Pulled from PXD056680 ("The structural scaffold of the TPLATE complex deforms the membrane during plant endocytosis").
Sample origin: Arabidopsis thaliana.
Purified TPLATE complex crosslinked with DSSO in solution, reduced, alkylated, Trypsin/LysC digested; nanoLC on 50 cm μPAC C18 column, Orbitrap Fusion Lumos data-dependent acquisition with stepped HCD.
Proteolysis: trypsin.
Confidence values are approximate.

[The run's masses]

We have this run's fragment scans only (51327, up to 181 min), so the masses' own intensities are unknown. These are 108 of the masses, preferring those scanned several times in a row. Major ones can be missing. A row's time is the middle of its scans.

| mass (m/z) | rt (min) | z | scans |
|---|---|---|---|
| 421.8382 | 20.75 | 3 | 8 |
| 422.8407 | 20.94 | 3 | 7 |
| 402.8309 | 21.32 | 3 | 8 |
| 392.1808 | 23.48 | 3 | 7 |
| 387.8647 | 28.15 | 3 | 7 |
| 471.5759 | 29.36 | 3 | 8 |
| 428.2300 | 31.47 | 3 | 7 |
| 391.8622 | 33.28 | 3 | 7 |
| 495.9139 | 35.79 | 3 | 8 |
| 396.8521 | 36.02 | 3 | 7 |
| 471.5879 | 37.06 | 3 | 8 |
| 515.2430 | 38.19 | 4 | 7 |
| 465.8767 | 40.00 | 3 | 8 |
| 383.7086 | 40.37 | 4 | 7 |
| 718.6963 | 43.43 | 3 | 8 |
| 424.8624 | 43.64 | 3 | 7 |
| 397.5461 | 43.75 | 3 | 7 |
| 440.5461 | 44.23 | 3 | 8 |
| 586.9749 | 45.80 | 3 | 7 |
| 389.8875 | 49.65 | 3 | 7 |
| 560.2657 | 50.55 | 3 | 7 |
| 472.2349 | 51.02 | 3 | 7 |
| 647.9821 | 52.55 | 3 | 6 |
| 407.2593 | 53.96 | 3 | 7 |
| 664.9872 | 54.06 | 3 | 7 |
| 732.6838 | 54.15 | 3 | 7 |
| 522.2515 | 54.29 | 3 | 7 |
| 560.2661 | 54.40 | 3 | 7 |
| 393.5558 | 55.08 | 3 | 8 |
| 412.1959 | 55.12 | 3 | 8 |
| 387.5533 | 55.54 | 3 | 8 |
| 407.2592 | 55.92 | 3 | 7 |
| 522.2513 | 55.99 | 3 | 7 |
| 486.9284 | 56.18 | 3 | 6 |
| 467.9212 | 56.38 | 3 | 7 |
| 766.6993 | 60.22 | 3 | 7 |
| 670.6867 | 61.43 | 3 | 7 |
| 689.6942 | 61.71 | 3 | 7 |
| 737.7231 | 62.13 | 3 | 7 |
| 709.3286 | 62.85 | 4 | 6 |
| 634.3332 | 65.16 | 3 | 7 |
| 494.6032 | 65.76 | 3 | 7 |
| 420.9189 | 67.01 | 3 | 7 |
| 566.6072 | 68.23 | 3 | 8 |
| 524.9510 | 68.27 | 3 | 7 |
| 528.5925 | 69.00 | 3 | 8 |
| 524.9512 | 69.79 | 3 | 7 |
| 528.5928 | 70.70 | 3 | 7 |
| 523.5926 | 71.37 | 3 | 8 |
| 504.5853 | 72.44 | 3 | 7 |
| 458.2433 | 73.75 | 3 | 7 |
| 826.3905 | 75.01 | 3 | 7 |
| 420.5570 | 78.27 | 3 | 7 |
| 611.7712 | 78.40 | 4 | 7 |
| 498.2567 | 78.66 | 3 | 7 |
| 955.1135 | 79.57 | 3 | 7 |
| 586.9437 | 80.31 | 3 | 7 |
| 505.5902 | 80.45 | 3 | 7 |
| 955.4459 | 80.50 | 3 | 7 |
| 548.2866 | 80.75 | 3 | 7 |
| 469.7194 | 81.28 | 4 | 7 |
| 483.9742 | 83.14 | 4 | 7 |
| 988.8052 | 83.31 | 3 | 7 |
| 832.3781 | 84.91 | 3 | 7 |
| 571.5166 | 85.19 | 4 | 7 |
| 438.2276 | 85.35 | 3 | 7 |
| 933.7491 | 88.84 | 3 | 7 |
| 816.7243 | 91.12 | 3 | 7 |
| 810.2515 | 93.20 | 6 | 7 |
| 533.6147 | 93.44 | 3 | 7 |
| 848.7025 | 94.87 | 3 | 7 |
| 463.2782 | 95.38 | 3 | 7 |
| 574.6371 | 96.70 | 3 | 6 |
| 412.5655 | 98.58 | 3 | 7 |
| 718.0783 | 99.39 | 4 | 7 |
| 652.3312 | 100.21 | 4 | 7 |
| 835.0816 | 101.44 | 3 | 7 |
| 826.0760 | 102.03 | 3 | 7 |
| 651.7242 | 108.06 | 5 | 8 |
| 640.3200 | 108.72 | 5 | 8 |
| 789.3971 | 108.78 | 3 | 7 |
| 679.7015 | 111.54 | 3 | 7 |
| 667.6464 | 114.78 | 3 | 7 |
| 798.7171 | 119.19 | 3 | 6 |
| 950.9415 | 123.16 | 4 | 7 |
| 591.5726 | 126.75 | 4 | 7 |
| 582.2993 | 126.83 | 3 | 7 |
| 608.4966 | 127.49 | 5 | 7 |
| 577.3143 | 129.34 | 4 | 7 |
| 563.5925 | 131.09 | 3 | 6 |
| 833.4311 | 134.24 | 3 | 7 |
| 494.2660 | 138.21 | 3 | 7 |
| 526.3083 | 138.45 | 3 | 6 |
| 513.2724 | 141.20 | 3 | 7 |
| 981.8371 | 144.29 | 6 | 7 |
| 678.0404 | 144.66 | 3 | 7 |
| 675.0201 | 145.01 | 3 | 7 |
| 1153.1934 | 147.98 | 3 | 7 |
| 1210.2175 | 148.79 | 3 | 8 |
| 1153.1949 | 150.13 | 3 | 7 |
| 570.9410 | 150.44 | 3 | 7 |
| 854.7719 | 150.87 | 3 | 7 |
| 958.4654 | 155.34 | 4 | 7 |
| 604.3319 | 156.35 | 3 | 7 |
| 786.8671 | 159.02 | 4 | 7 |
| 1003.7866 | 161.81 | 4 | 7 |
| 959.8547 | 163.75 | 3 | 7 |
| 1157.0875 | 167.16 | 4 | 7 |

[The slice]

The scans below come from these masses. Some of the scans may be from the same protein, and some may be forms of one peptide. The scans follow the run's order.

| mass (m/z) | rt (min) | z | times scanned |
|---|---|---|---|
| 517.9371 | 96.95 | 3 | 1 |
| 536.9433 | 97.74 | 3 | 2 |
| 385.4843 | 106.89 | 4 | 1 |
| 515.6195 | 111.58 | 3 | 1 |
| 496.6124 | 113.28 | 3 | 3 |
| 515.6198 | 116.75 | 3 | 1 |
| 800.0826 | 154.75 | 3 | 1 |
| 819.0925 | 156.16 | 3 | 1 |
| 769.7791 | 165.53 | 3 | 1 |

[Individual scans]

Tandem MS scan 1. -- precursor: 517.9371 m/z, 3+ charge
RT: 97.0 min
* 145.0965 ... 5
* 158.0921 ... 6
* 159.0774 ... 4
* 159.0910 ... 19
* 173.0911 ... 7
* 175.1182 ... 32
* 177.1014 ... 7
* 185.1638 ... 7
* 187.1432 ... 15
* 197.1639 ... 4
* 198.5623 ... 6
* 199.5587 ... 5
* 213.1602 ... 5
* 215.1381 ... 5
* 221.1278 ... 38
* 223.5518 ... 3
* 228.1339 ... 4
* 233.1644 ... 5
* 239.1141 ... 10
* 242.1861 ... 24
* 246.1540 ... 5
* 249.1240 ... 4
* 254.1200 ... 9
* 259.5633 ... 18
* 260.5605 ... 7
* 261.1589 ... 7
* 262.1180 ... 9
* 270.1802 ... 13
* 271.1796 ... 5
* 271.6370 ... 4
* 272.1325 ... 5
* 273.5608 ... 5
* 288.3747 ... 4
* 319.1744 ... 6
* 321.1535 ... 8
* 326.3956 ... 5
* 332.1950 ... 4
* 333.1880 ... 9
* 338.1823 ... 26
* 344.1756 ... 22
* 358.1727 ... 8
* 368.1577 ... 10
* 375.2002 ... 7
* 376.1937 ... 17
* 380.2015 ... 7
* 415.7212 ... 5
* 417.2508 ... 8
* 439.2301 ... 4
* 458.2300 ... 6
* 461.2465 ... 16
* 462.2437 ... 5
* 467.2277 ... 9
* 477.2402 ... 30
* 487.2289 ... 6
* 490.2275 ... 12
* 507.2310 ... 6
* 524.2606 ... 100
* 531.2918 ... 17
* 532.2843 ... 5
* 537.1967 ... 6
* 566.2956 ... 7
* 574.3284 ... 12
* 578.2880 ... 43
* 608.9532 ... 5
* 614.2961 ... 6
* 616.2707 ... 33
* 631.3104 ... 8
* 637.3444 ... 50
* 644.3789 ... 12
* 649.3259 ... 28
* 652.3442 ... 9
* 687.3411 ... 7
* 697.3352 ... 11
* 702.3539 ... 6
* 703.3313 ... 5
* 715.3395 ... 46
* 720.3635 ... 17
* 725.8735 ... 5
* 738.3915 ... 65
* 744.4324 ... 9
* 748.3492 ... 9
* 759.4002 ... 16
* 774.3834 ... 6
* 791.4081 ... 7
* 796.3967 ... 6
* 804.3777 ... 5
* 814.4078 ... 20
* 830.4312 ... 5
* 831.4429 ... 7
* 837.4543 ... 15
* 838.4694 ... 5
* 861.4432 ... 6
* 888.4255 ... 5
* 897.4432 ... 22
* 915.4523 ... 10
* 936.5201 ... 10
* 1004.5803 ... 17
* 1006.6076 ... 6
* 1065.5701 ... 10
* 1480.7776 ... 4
Top candidate: TFTHEVVTLWYR
Match confidence: firm, 99%
Next best: none in contention
Source protein: Cyclin-dependent kinase A-1 (CDKA-1, P24100)
Fragment assignments: 175.1182 [y1] | 338.1823 [y2] | 524.2606 [y3] | 637.3444 [y4] | 319.1744 [y4²⁺] | 738.3915 [y5] | 837.4543 [y6] | 936.5201 [y7] | 1065.5701 [y8] | 652.3442 [y10²⁺] | 725.8735 [y11²⁺] | 249.1240 [b2] | 487.2289 [b4] | 616.2707 [b5] | 715.3395 [b6] | 358.1727 [b6²⁺] | 814.4078 [b7] | 915.4523 [b8] | 458.2300 [b8²⁺] | 158.0921 [y1-NH3] | 321.1535 [y2-NH3] | 507.2310 [y3-NH3] | 254.1200 [y3-NH3²⁺] | 697.3352 [b6-H2O] | 796.3967 [b7-H2O] | 897.4432 [b8-H2O] | 221.1278 [a2] | 687.3411 [a6] | 187.1432 [int TL-CO] | 215.1381 [int TL] | 239.1141 [int TH] | 368.1577 [int THE] | 159.0910 [W immonium]

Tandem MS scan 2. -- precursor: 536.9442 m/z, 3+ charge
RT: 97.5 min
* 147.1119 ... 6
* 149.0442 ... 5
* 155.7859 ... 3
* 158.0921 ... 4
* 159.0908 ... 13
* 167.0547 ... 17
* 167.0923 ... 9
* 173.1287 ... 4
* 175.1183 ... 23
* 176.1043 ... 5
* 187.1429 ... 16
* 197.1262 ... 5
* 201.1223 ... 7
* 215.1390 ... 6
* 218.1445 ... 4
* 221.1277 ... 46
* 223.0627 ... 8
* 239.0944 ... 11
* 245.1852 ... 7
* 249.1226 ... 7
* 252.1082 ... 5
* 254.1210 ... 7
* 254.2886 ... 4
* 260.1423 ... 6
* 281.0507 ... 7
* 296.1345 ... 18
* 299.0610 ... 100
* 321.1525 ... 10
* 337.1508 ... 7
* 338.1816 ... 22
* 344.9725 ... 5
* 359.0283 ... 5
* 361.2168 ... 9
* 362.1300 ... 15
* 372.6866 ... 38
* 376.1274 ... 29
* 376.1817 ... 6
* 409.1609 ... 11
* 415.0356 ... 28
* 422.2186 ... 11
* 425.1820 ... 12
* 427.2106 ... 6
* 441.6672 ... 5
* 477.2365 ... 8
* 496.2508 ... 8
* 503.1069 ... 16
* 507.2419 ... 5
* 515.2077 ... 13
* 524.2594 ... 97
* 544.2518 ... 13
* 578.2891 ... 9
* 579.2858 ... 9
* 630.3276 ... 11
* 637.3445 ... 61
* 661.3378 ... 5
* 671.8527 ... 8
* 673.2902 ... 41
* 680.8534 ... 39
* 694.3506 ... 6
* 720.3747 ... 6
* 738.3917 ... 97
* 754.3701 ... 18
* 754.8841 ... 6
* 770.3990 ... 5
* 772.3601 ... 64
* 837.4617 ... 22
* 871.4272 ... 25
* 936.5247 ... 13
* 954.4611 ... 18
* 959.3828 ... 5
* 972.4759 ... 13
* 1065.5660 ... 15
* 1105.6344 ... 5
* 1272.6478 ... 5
Relative to scan 1, this peptide measures about 57.02 Da heavier. Recurring here: that scan's y1, y2, y3, y4, y5, y6, y7 and y8. Moved by the same mass: scan 1's b4 to 544.2518, b5 to 673.2902, b6 to 772.3601, b7 to 871.4272, b8 to 972.4759.
Top candidate: TFTH[Carbamidomethyl]EVVTLWYR
Match confidence: good, 90%
Next best: none in contention
Source protein: Cyclin-dependent kinase A-1 (CDKA-1, P24100)
Fragment assignments: 175.1183 [y1] | 338.1816 [y2] | 524.2594 [y3] | 637.3445 [y4] | 738.3917 [y5] | 837.4617 [y6] | 936.5247 [y7] | 1065.5660 [y8] | 630.3276 [y9²⁺] | 680.8534 [y10²⁺] | 249.1226 [b2] | 544.2518 [b4] | 673.2902 [b5] | 337.1508 [b5²⁺] | 772.3601 [b6] | 871.4272 [b7] | 972.4759 [b8] | 158.0921 [y1-NH3] | 321.1525 [y2-NH3] | 254.1210 [y3-NH3²⁺] | 720.3747 [y5-H2O] | 671.8527 [y10-H2O²⁺] | 427.2106 [b7-H2O²⁺] | 954.4611 [b8-H2O] | 221.1277 [a2] | 173.1287 [int VT-CO] | 187.1429 [int TL-CO] | 197.1262 [int TL-H2O] | 201.1223 [int VT] | 215.1390 [int TL] | 296.1345 [int TH[Carbamidomethyl]] | 159.0908 [W immonium]

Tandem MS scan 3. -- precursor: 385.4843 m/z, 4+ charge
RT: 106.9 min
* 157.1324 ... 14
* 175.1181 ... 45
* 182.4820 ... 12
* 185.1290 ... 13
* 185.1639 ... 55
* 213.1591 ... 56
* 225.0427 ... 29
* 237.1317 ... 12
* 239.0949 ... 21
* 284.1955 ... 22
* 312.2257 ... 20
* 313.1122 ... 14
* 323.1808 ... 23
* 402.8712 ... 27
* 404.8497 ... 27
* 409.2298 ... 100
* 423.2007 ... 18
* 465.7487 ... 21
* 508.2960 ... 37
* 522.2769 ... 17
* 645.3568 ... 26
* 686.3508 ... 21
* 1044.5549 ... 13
Top candidate: VLVLALGDLHVPHR
Match confidence: firm, 99%
Next best: none in contention
Source protein: Vacuolar protein sorting-associated protein 29 (VPS29, Q9STT2)
Fragment assignments: 175.1181 [y1] | 409.2298 [y3] | 508.2960 [y4] | 645.3568 [y5] | 323.1808 [y5²⁺] | 465.7487 [y8²⁺] | 213.1591 [b2] | 312.2257 [b3] | 185.1639 [a2] | 157.1324 [int LA-CO] | 185.1290 [int LA] | 237.1317 [int HV] | 284.1955 [int VLA]

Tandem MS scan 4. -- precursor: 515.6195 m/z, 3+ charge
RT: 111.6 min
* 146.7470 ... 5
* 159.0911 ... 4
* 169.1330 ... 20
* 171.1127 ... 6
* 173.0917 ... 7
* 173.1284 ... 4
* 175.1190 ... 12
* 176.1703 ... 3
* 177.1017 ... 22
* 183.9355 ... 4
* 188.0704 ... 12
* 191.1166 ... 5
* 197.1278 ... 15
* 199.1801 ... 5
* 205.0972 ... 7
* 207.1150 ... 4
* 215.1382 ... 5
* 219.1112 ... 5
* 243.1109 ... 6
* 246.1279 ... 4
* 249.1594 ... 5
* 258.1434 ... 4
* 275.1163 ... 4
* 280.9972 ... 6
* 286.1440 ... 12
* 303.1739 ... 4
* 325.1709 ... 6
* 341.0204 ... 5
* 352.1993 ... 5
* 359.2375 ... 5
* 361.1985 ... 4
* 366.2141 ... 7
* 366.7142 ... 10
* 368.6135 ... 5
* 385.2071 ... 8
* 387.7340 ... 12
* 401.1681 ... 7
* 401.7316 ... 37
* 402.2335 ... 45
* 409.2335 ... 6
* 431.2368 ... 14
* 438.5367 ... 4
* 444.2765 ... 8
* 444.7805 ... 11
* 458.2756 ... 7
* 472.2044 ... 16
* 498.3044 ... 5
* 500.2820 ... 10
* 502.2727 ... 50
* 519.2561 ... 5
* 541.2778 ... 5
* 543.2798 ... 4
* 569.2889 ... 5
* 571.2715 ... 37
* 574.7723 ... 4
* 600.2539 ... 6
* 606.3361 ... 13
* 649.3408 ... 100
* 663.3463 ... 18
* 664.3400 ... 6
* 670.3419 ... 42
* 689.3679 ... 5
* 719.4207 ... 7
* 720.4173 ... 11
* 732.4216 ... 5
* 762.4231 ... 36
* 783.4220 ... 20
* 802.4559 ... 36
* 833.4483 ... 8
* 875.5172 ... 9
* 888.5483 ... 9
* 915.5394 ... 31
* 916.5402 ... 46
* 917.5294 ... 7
Top candidate: [Carbamidomethyl]-VEDAVVLIFAQQR
Match confidence: tentative, 60%
Next best: VE[Carbamidomethyl]DAVVLIFAQQR [speculative, 10%]
Source protein: Coiled-coil domain-containing protein SCD2 (SCD2, Q8RWD5), if the peptide is right
Fragment assignments, assuming the first: 175.1190 [y1] | 303.1739 [y2] | 431.2368 [y3] | 502.2727 [y4] | 649.3408 [y5] | 325.1709 [y5²⁺] | 762.4231 [y6] | 875.5172 [y7] | 286.1440 [b2] | 401.1681 [b3] | 472.2044 [b4] | 571.2715 [b5] | 670.3419 [b6] | 783.4220 [b7] | 258.1434 [a2] | 543.2798 [a5] | 385.2071 [int DAVV]

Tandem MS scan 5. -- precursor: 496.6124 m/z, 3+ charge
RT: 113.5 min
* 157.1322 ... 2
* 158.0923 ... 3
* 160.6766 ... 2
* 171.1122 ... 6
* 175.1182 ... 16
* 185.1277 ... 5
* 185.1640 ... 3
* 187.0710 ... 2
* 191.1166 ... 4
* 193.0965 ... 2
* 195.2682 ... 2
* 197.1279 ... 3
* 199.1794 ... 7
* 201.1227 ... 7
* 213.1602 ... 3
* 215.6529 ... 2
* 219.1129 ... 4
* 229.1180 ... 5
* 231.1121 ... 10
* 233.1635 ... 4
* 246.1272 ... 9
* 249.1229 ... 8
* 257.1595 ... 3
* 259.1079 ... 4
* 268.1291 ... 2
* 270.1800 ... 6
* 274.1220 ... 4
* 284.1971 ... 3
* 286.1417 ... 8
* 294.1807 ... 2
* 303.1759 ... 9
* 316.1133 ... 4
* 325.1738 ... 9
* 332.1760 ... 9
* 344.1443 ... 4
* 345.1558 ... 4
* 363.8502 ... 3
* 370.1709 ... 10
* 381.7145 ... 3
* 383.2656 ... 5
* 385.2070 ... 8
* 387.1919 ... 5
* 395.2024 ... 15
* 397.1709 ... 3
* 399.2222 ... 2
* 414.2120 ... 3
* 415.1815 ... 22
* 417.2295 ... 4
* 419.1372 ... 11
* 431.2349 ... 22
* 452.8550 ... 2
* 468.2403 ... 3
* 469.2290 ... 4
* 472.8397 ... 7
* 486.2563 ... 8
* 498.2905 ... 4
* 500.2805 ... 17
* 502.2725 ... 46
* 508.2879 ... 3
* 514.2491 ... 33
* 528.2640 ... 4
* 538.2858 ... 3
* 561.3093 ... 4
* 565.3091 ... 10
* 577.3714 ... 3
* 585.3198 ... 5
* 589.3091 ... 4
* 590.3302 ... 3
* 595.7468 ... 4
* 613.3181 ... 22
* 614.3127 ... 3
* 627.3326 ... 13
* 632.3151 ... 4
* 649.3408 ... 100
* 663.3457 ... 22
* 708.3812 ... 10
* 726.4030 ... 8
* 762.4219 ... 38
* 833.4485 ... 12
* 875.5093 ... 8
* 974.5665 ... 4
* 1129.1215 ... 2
Top candidate: VEDAVVLIFAQQR
Match confidence: firm, 99%
Next best: none in contention
Source protein: Coiled-coil domain-containing protein SCD2 (SCD2, Q8RWD5)
Fragment assignments: 175.1182 [y1] | 303.1759 [y2] | 431.2349 [y3] | 502.2725 [y4] | 649.3408 [y5] | 325.1738 [y5²⁺] | 762.4219 [y6] | 381.7145 [y6²⁺] | 875.5093 [y7] | 974.5665 [y8] | 229.1180 [b2] | 344.1443 [b3] | 415.1815 [b4] | 514.2491 [b5] | 613.3181 [b6] | 726.4030 [b7] | 158.0923 [y1-NH3] | 414.2120 [y3-NH3] | 632.3151 [y5-NH3] | 397.1709 [b4-H2O] | 201.1227 [a2] | 486.2563 [a5] | 585.3198 [a6] | 171.1122 [int AV] | 185.1640 [int VL-CO] | 187.0710 [int DA] | 191.1166 [int FA-CO] | 213.1602 [int VL] | 219.1129 [int FA] | 270.1800 [int AVV] | 286.1417 [int DAV] | 316.1133 [int EDA] | 383.2656 [int AVVL] | 385.2070 [int DAVV]

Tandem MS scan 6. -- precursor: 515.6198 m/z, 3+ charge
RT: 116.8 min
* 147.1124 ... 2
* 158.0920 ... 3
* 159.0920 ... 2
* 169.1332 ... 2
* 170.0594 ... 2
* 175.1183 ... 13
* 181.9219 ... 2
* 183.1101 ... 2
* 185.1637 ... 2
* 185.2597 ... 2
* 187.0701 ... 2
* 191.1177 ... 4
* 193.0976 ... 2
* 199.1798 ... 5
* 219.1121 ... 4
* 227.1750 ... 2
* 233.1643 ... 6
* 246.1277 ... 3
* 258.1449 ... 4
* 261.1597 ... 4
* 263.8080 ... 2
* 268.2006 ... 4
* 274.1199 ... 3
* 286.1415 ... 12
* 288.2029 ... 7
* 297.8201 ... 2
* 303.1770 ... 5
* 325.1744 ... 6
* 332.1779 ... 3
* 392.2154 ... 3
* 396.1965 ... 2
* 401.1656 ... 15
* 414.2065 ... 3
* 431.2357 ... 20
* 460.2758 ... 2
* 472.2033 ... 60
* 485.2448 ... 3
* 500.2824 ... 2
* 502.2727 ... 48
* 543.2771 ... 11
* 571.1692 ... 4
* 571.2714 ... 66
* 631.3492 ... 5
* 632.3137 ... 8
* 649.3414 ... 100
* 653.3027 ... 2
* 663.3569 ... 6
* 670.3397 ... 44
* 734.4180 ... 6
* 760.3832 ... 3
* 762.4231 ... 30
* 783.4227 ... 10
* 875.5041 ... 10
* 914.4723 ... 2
Relative to scan 5, the neutral mass is about 57.02 Da heavier. Recurring here: that scan's y1, y2, y3, y4, y5, y5²⁺, y6 and y7. Moved by the same mass: scan 5's b2 to 286.1415, b3 to 401.1656, b4 to 472.2033, b5 to 571.2714, b6 to 670.3397.
Top candidate: [Carbamidomethyl]-VEDAVVLIFAQQR
Match confidence: fair, 70%
Next best: none in contention
Source protein: Coiled-coil domain-containing protein SCD2 (SCD2, Q8RWD5), if the peptide is right
Fragment assignments: 175.1183 [y1] | 303.1770 [y2] | 431.2357 [y3] | 502.2727 [y4] | 649.3414 [y5] | 325.1744 [y5²⁺] | 762.4231 [y6] | 875.5041 [y7] | 286.1415 [b2] | 401.1656 [b3] | 472.2033 [b4] | 571.2714 [b5] | 670.3397 [b6] | 783.4227 [b7] | 158.0920 [y1-NH3] | 414.2065 [y3-NH3] | 485.2448 [y4-NH3] | 632.3137 [y5-NH3] | 258.1449 [a2] | 543.2771 [a5] | 187.0701 [int DA] | 191.1177 [int FA-CO] | 199.1798 [int LI-CO] | 219.1121 [int FA] | 227.1750 [int LI] | 233.1643 [int IF-CO] | 261.1597 [int IF]

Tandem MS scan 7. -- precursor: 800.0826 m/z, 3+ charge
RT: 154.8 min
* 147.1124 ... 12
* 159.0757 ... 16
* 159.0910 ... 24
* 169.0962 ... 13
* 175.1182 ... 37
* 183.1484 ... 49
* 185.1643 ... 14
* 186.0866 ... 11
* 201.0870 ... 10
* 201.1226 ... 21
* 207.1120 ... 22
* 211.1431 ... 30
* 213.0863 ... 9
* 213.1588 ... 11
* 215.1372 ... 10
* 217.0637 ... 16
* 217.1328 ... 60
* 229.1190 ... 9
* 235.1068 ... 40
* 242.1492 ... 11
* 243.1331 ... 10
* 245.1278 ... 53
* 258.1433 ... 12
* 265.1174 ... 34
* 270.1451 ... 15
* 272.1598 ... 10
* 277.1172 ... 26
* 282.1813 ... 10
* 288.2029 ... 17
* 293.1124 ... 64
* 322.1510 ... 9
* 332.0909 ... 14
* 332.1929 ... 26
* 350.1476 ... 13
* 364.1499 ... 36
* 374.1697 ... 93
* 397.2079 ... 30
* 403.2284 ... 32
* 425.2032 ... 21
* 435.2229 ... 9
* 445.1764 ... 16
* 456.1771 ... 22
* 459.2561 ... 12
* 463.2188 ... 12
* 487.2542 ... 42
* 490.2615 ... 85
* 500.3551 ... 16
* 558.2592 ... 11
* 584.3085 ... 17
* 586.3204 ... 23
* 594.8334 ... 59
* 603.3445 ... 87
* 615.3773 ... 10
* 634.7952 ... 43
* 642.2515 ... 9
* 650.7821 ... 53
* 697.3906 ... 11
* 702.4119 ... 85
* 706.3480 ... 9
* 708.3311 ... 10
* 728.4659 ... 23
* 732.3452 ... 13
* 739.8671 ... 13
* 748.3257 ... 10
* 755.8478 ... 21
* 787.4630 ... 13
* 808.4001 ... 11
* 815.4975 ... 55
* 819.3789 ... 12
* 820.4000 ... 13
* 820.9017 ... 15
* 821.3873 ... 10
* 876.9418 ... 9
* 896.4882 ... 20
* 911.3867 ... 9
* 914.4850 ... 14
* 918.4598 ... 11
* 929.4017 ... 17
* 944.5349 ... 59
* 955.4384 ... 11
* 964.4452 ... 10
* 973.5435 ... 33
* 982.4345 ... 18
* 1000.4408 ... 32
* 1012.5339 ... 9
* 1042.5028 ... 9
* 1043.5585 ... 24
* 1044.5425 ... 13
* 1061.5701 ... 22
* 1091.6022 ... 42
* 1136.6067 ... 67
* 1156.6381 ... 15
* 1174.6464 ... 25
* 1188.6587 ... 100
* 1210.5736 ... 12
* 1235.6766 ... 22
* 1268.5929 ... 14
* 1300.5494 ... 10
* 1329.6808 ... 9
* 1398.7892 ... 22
Top candidate: YEYWSSLAPLPFEIVLSAGQK
Match confidence: firm, 99%
Next best: none in contention
Source protein: Uncharacterized protein T31B5_80 (T31B5_80, Q9LYV0)
Fragment assignments: 147.1124 [y1] | 332.1929 [y3] | 403.2284 [y4] | 490.2615 [y5] | 603.3445 [y6] | 702.4119 [y7] | 815.4975 [y8] | 944.5349 [y9] | 1091.6022 [y10] | 1188.6587 [y11] | 594.8334 [y11²⁺] | 1398.7892 [y13] | 293.1124 [b2] | 456.1771 [b3] | 642.2515 [b4] | 929.4017 [b7] | 1000.4408 [b8] | 1210.5736 [b10] | 258.1433 [y2-NH3] | 586.3204 [y6-NH3] | 911.3867 [b7-H2O] | 982.4345 [b8-H2O] | 265.1174 [a2] | 272.1598 [int SLA] | 282.1813 [int LAP] | 374.1697 [int PFE] | 487.2542 [int LPFE] | 584.3085 [int PLPFE] | 697.3906 [int PLPFEI] | 159.0910 [W immonium]

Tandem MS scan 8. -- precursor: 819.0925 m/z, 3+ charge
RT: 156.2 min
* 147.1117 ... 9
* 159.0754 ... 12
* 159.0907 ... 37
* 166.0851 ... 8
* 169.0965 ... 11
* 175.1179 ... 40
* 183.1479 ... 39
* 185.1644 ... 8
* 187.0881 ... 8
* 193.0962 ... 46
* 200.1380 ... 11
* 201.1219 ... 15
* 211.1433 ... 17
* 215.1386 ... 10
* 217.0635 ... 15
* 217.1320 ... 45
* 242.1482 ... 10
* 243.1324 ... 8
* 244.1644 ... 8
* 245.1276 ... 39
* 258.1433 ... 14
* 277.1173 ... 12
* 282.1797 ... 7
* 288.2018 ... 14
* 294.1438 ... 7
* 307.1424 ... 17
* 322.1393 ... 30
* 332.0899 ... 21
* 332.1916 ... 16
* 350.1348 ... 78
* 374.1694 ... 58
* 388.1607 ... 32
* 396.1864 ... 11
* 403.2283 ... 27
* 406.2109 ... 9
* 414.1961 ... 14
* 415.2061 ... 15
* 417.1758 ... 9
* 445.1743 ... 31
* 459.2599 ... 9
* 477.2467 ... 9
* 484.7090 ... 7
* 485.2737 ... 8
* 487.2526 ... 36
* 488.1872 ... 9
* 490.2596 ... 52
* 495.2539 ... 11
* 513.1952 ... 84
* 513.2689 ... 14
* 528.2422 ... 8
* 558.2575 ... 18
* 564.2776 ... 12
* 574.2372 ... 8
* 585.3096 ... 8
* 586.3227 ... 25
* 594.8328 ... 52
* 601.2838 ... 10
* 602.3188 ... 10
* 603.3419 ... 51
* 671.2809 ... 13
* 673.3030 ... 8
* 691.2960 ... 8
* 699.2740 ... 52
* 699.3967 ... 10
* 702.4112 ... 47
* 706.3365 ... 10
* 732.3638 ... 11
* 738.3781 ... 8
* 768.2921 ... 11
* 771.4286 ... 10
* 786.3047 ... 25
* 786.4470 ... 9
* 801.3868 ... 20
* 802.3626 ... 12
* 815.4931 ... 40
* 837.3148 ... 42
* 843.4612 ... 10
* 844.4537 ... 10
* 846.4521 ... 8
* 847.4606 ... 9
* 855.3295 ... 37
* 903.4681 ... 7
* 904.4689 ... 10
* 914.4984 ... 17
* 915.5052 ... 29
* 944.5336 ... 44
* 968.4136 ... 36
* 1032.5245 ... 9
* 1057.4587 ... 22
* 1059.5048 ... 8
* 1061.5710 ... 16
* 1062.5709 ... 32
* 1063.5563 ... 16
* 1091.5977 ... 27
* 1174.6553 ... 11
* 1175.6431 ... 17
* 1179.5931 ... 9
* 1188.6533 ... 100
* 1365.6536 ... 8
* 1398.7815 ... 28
Relative to scan 7, the neutral mass is about 57.03 Da heavier. Shared peaks include scan 7's y6, y7, y8, y9, y10, y11, y11²⁺ and y13. Shifted by that mass: scan 7's b2 to 350.1348, b3 to 513.1952, b4 to 699.2740, b8 to 1057.4587.
Top candidate: [Carbamidomethyl]-YEYWSSLAPLPFEIVLSAGQK
Match confidence: fair, 65%
Next best: YE[Carbamidomethyl]YWSSLAPLPFEIVLSAGQK [speculative, 5%]
Source protein: Uncharacterized protein T31B5_80 (T31B5_80, Q9LYV0), if the peptide is right
Fragment assignments, assuming the first: 147.1117 [y1] | 332.1916 [y3] | 403.2283 [y4] | 490.2596 [y5] | 603.3419 [y6] | 702.4112 [y7] | 815.4931 [y8] | 944.5336 [y9] | 1091.5977 [y10] | 1188.6533 [y11] | 594.8328 [y11²⁺] | 1398.7815 [y13] | 350.1348 [b2] | 513.1952 [b3] | 699.2740 [b4] | 786.3047 [b5] | 1057.4587 [b8] | 258.1433 [y2-NH3] | 586.3227 [y6-NH3] | 768.2921 [b5-H2O] | 855.3295 [b6-H2O] | 968.4136 [b7-H2O] | 193.0962 [a1] | 322.1393 [a2] | 671.2809 [a4] | 159.0754 [int SA] | 169.0965 [int AP] | 183.1479 [int PL-CO] | 201.1219 [int SL] | 211.1433 [int PL] | 215.1386 [int EI-CO] | 217.1320 [int PF-CO] | 243.1324 [int EI] | 245.1276 [int PF] | 277.1173 [int FE] | 282.1797 [int LAP] | 374.1694 [int PFE] | 487.2526 [int LPFE] | 159.0907 [W immonium]

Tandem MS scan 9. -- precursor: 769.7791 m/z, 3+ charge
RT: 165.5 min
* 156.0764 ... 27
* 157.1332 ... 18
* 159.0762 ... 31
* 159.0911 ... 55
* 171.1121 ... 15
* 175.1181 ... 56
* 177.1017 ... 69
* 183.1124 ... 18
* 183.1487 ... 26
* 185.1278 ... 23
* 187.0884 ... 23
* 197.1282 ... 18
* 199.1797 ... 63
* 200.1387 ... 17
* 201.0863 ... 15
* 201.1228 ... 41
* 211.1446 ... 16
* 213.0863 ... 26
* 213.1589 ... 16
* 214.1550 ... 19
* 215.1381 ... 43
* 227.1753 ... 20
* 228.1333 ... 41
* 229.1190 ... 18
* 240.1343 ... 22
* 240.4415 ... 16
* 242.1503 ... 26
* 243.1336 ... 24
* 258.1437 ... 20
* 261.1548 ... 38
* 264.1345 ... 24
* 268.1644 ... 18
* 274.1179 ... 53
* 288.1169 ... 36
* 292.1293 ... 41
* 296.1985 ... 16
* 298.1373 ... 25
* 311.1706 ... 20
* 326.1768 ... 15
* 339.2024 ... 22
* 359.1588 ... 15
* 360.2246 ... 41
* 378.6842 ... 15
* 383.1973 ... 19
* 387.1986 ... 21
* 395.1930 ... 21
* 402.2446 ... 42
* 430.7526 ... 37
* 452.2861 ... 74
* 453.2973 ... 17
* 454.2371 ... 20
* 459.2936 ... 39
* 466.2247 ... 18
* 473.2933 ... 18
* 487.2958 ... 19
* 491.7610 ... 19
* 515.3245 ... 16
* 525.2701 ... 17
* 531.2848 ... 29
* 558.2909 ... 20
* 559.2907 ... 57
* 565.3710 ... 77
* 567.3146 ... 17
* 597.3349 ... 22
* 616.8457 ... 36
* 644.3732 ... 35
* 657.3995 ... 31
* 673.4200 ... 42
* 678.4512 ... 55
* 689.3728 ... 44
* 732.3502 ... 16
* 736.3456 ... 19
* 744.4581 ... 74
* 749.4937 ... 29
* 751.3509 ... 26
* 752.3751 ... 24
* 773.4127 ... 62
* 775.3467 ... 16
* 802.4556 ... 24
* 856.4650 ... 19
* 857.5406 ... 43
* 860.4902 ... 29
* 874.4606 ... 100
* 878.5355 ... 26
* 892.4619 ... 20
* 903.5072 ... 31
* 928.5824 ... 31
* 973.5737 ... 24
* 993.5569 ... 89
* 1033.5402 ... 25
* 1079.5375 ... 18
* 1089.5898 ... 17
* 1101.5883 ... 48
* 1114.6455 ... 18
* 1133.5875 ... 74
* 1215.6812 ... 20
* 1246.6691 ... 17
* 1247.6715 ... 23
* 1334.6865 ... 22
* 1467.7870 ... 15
Top candidate: [Carbamidomethyl]-APLLIIAEDVTGEALATLVVNK
Match confidence: fair, 75%
Next best: none in contention
Source protein: Chaperonin 60 subunit alpha 1, chloroplastic (CPN60A1, P21238), if the peptide is right
Fragment assignments: 261.1548 [y2] | 360.2246 [y3] | 459.2936 [y4] | 673.4200 [y6] | 744.4581 [y7] | 857.5406 [y8] | 928.5824 [y9] | 1114.6455 [y11] | 1215.6812 [y12] | 339.2024 [b3] | 452.2861 [b4] | 565.3710 [b5] | 678.4512 [b6] | 749.4937 [b7] | 878.5355 [b8] | 993.5569 [b9] | 240.1343 [int VTG-H2O] | 258.1437 [int VTG] | 288.1169 [int TGE] | 359.1588 [int TGEA]

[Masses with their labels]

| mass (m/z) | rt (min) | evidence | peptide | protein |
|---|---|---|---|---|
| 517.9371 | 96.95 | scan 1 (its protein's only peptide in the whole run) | TFTHEVVTLWYR | CDKA-1 (rests on one peptide) |
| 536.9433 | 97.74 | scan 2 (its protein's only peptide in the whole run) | TFTH[Carbamidomethyl]EVVTLWYR | CDKA-1 (rests on one peptide) |
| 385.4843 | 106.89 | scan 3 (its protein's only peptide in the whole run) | VLVLALGDLHVPHR | VPS29 (rests on one peptide) |
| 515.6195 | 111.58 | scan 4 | [Carbamidomethyl]-VEDAVVLIFAQQR (uncertain) | SCD2, if the peptide is right |
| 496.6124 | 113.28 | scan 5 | VEDAVVLIFAQQR | SCD2 |
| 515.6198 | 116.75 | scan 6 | [Carbamidomethyl]-VEDAVVLIFAQQR (uncertain) | SCD2, if the peptide is right |
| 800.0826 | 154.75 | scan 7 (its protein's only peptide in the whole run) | YEYWSSLAPLPFEIVLSAGQK | Uncharacterized protein T31B5_80 (Q9LYV0) (rests on one peptide) |
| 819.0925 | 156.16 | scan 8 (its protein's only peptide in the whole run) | [Carbamidomethyl]-YEYWSSLAPLPFEIVLSAGQK (uncertain) | Uncharacterized protein T31B5_80 (Q9LYV0), if the peptide is right (rests on one peptide) |
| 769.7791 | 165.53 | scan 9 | [Carbamidomethyl]-APLLIIAEDVTGEALATLVVNK (uncertain) | CPN60A1, if the peptide is right |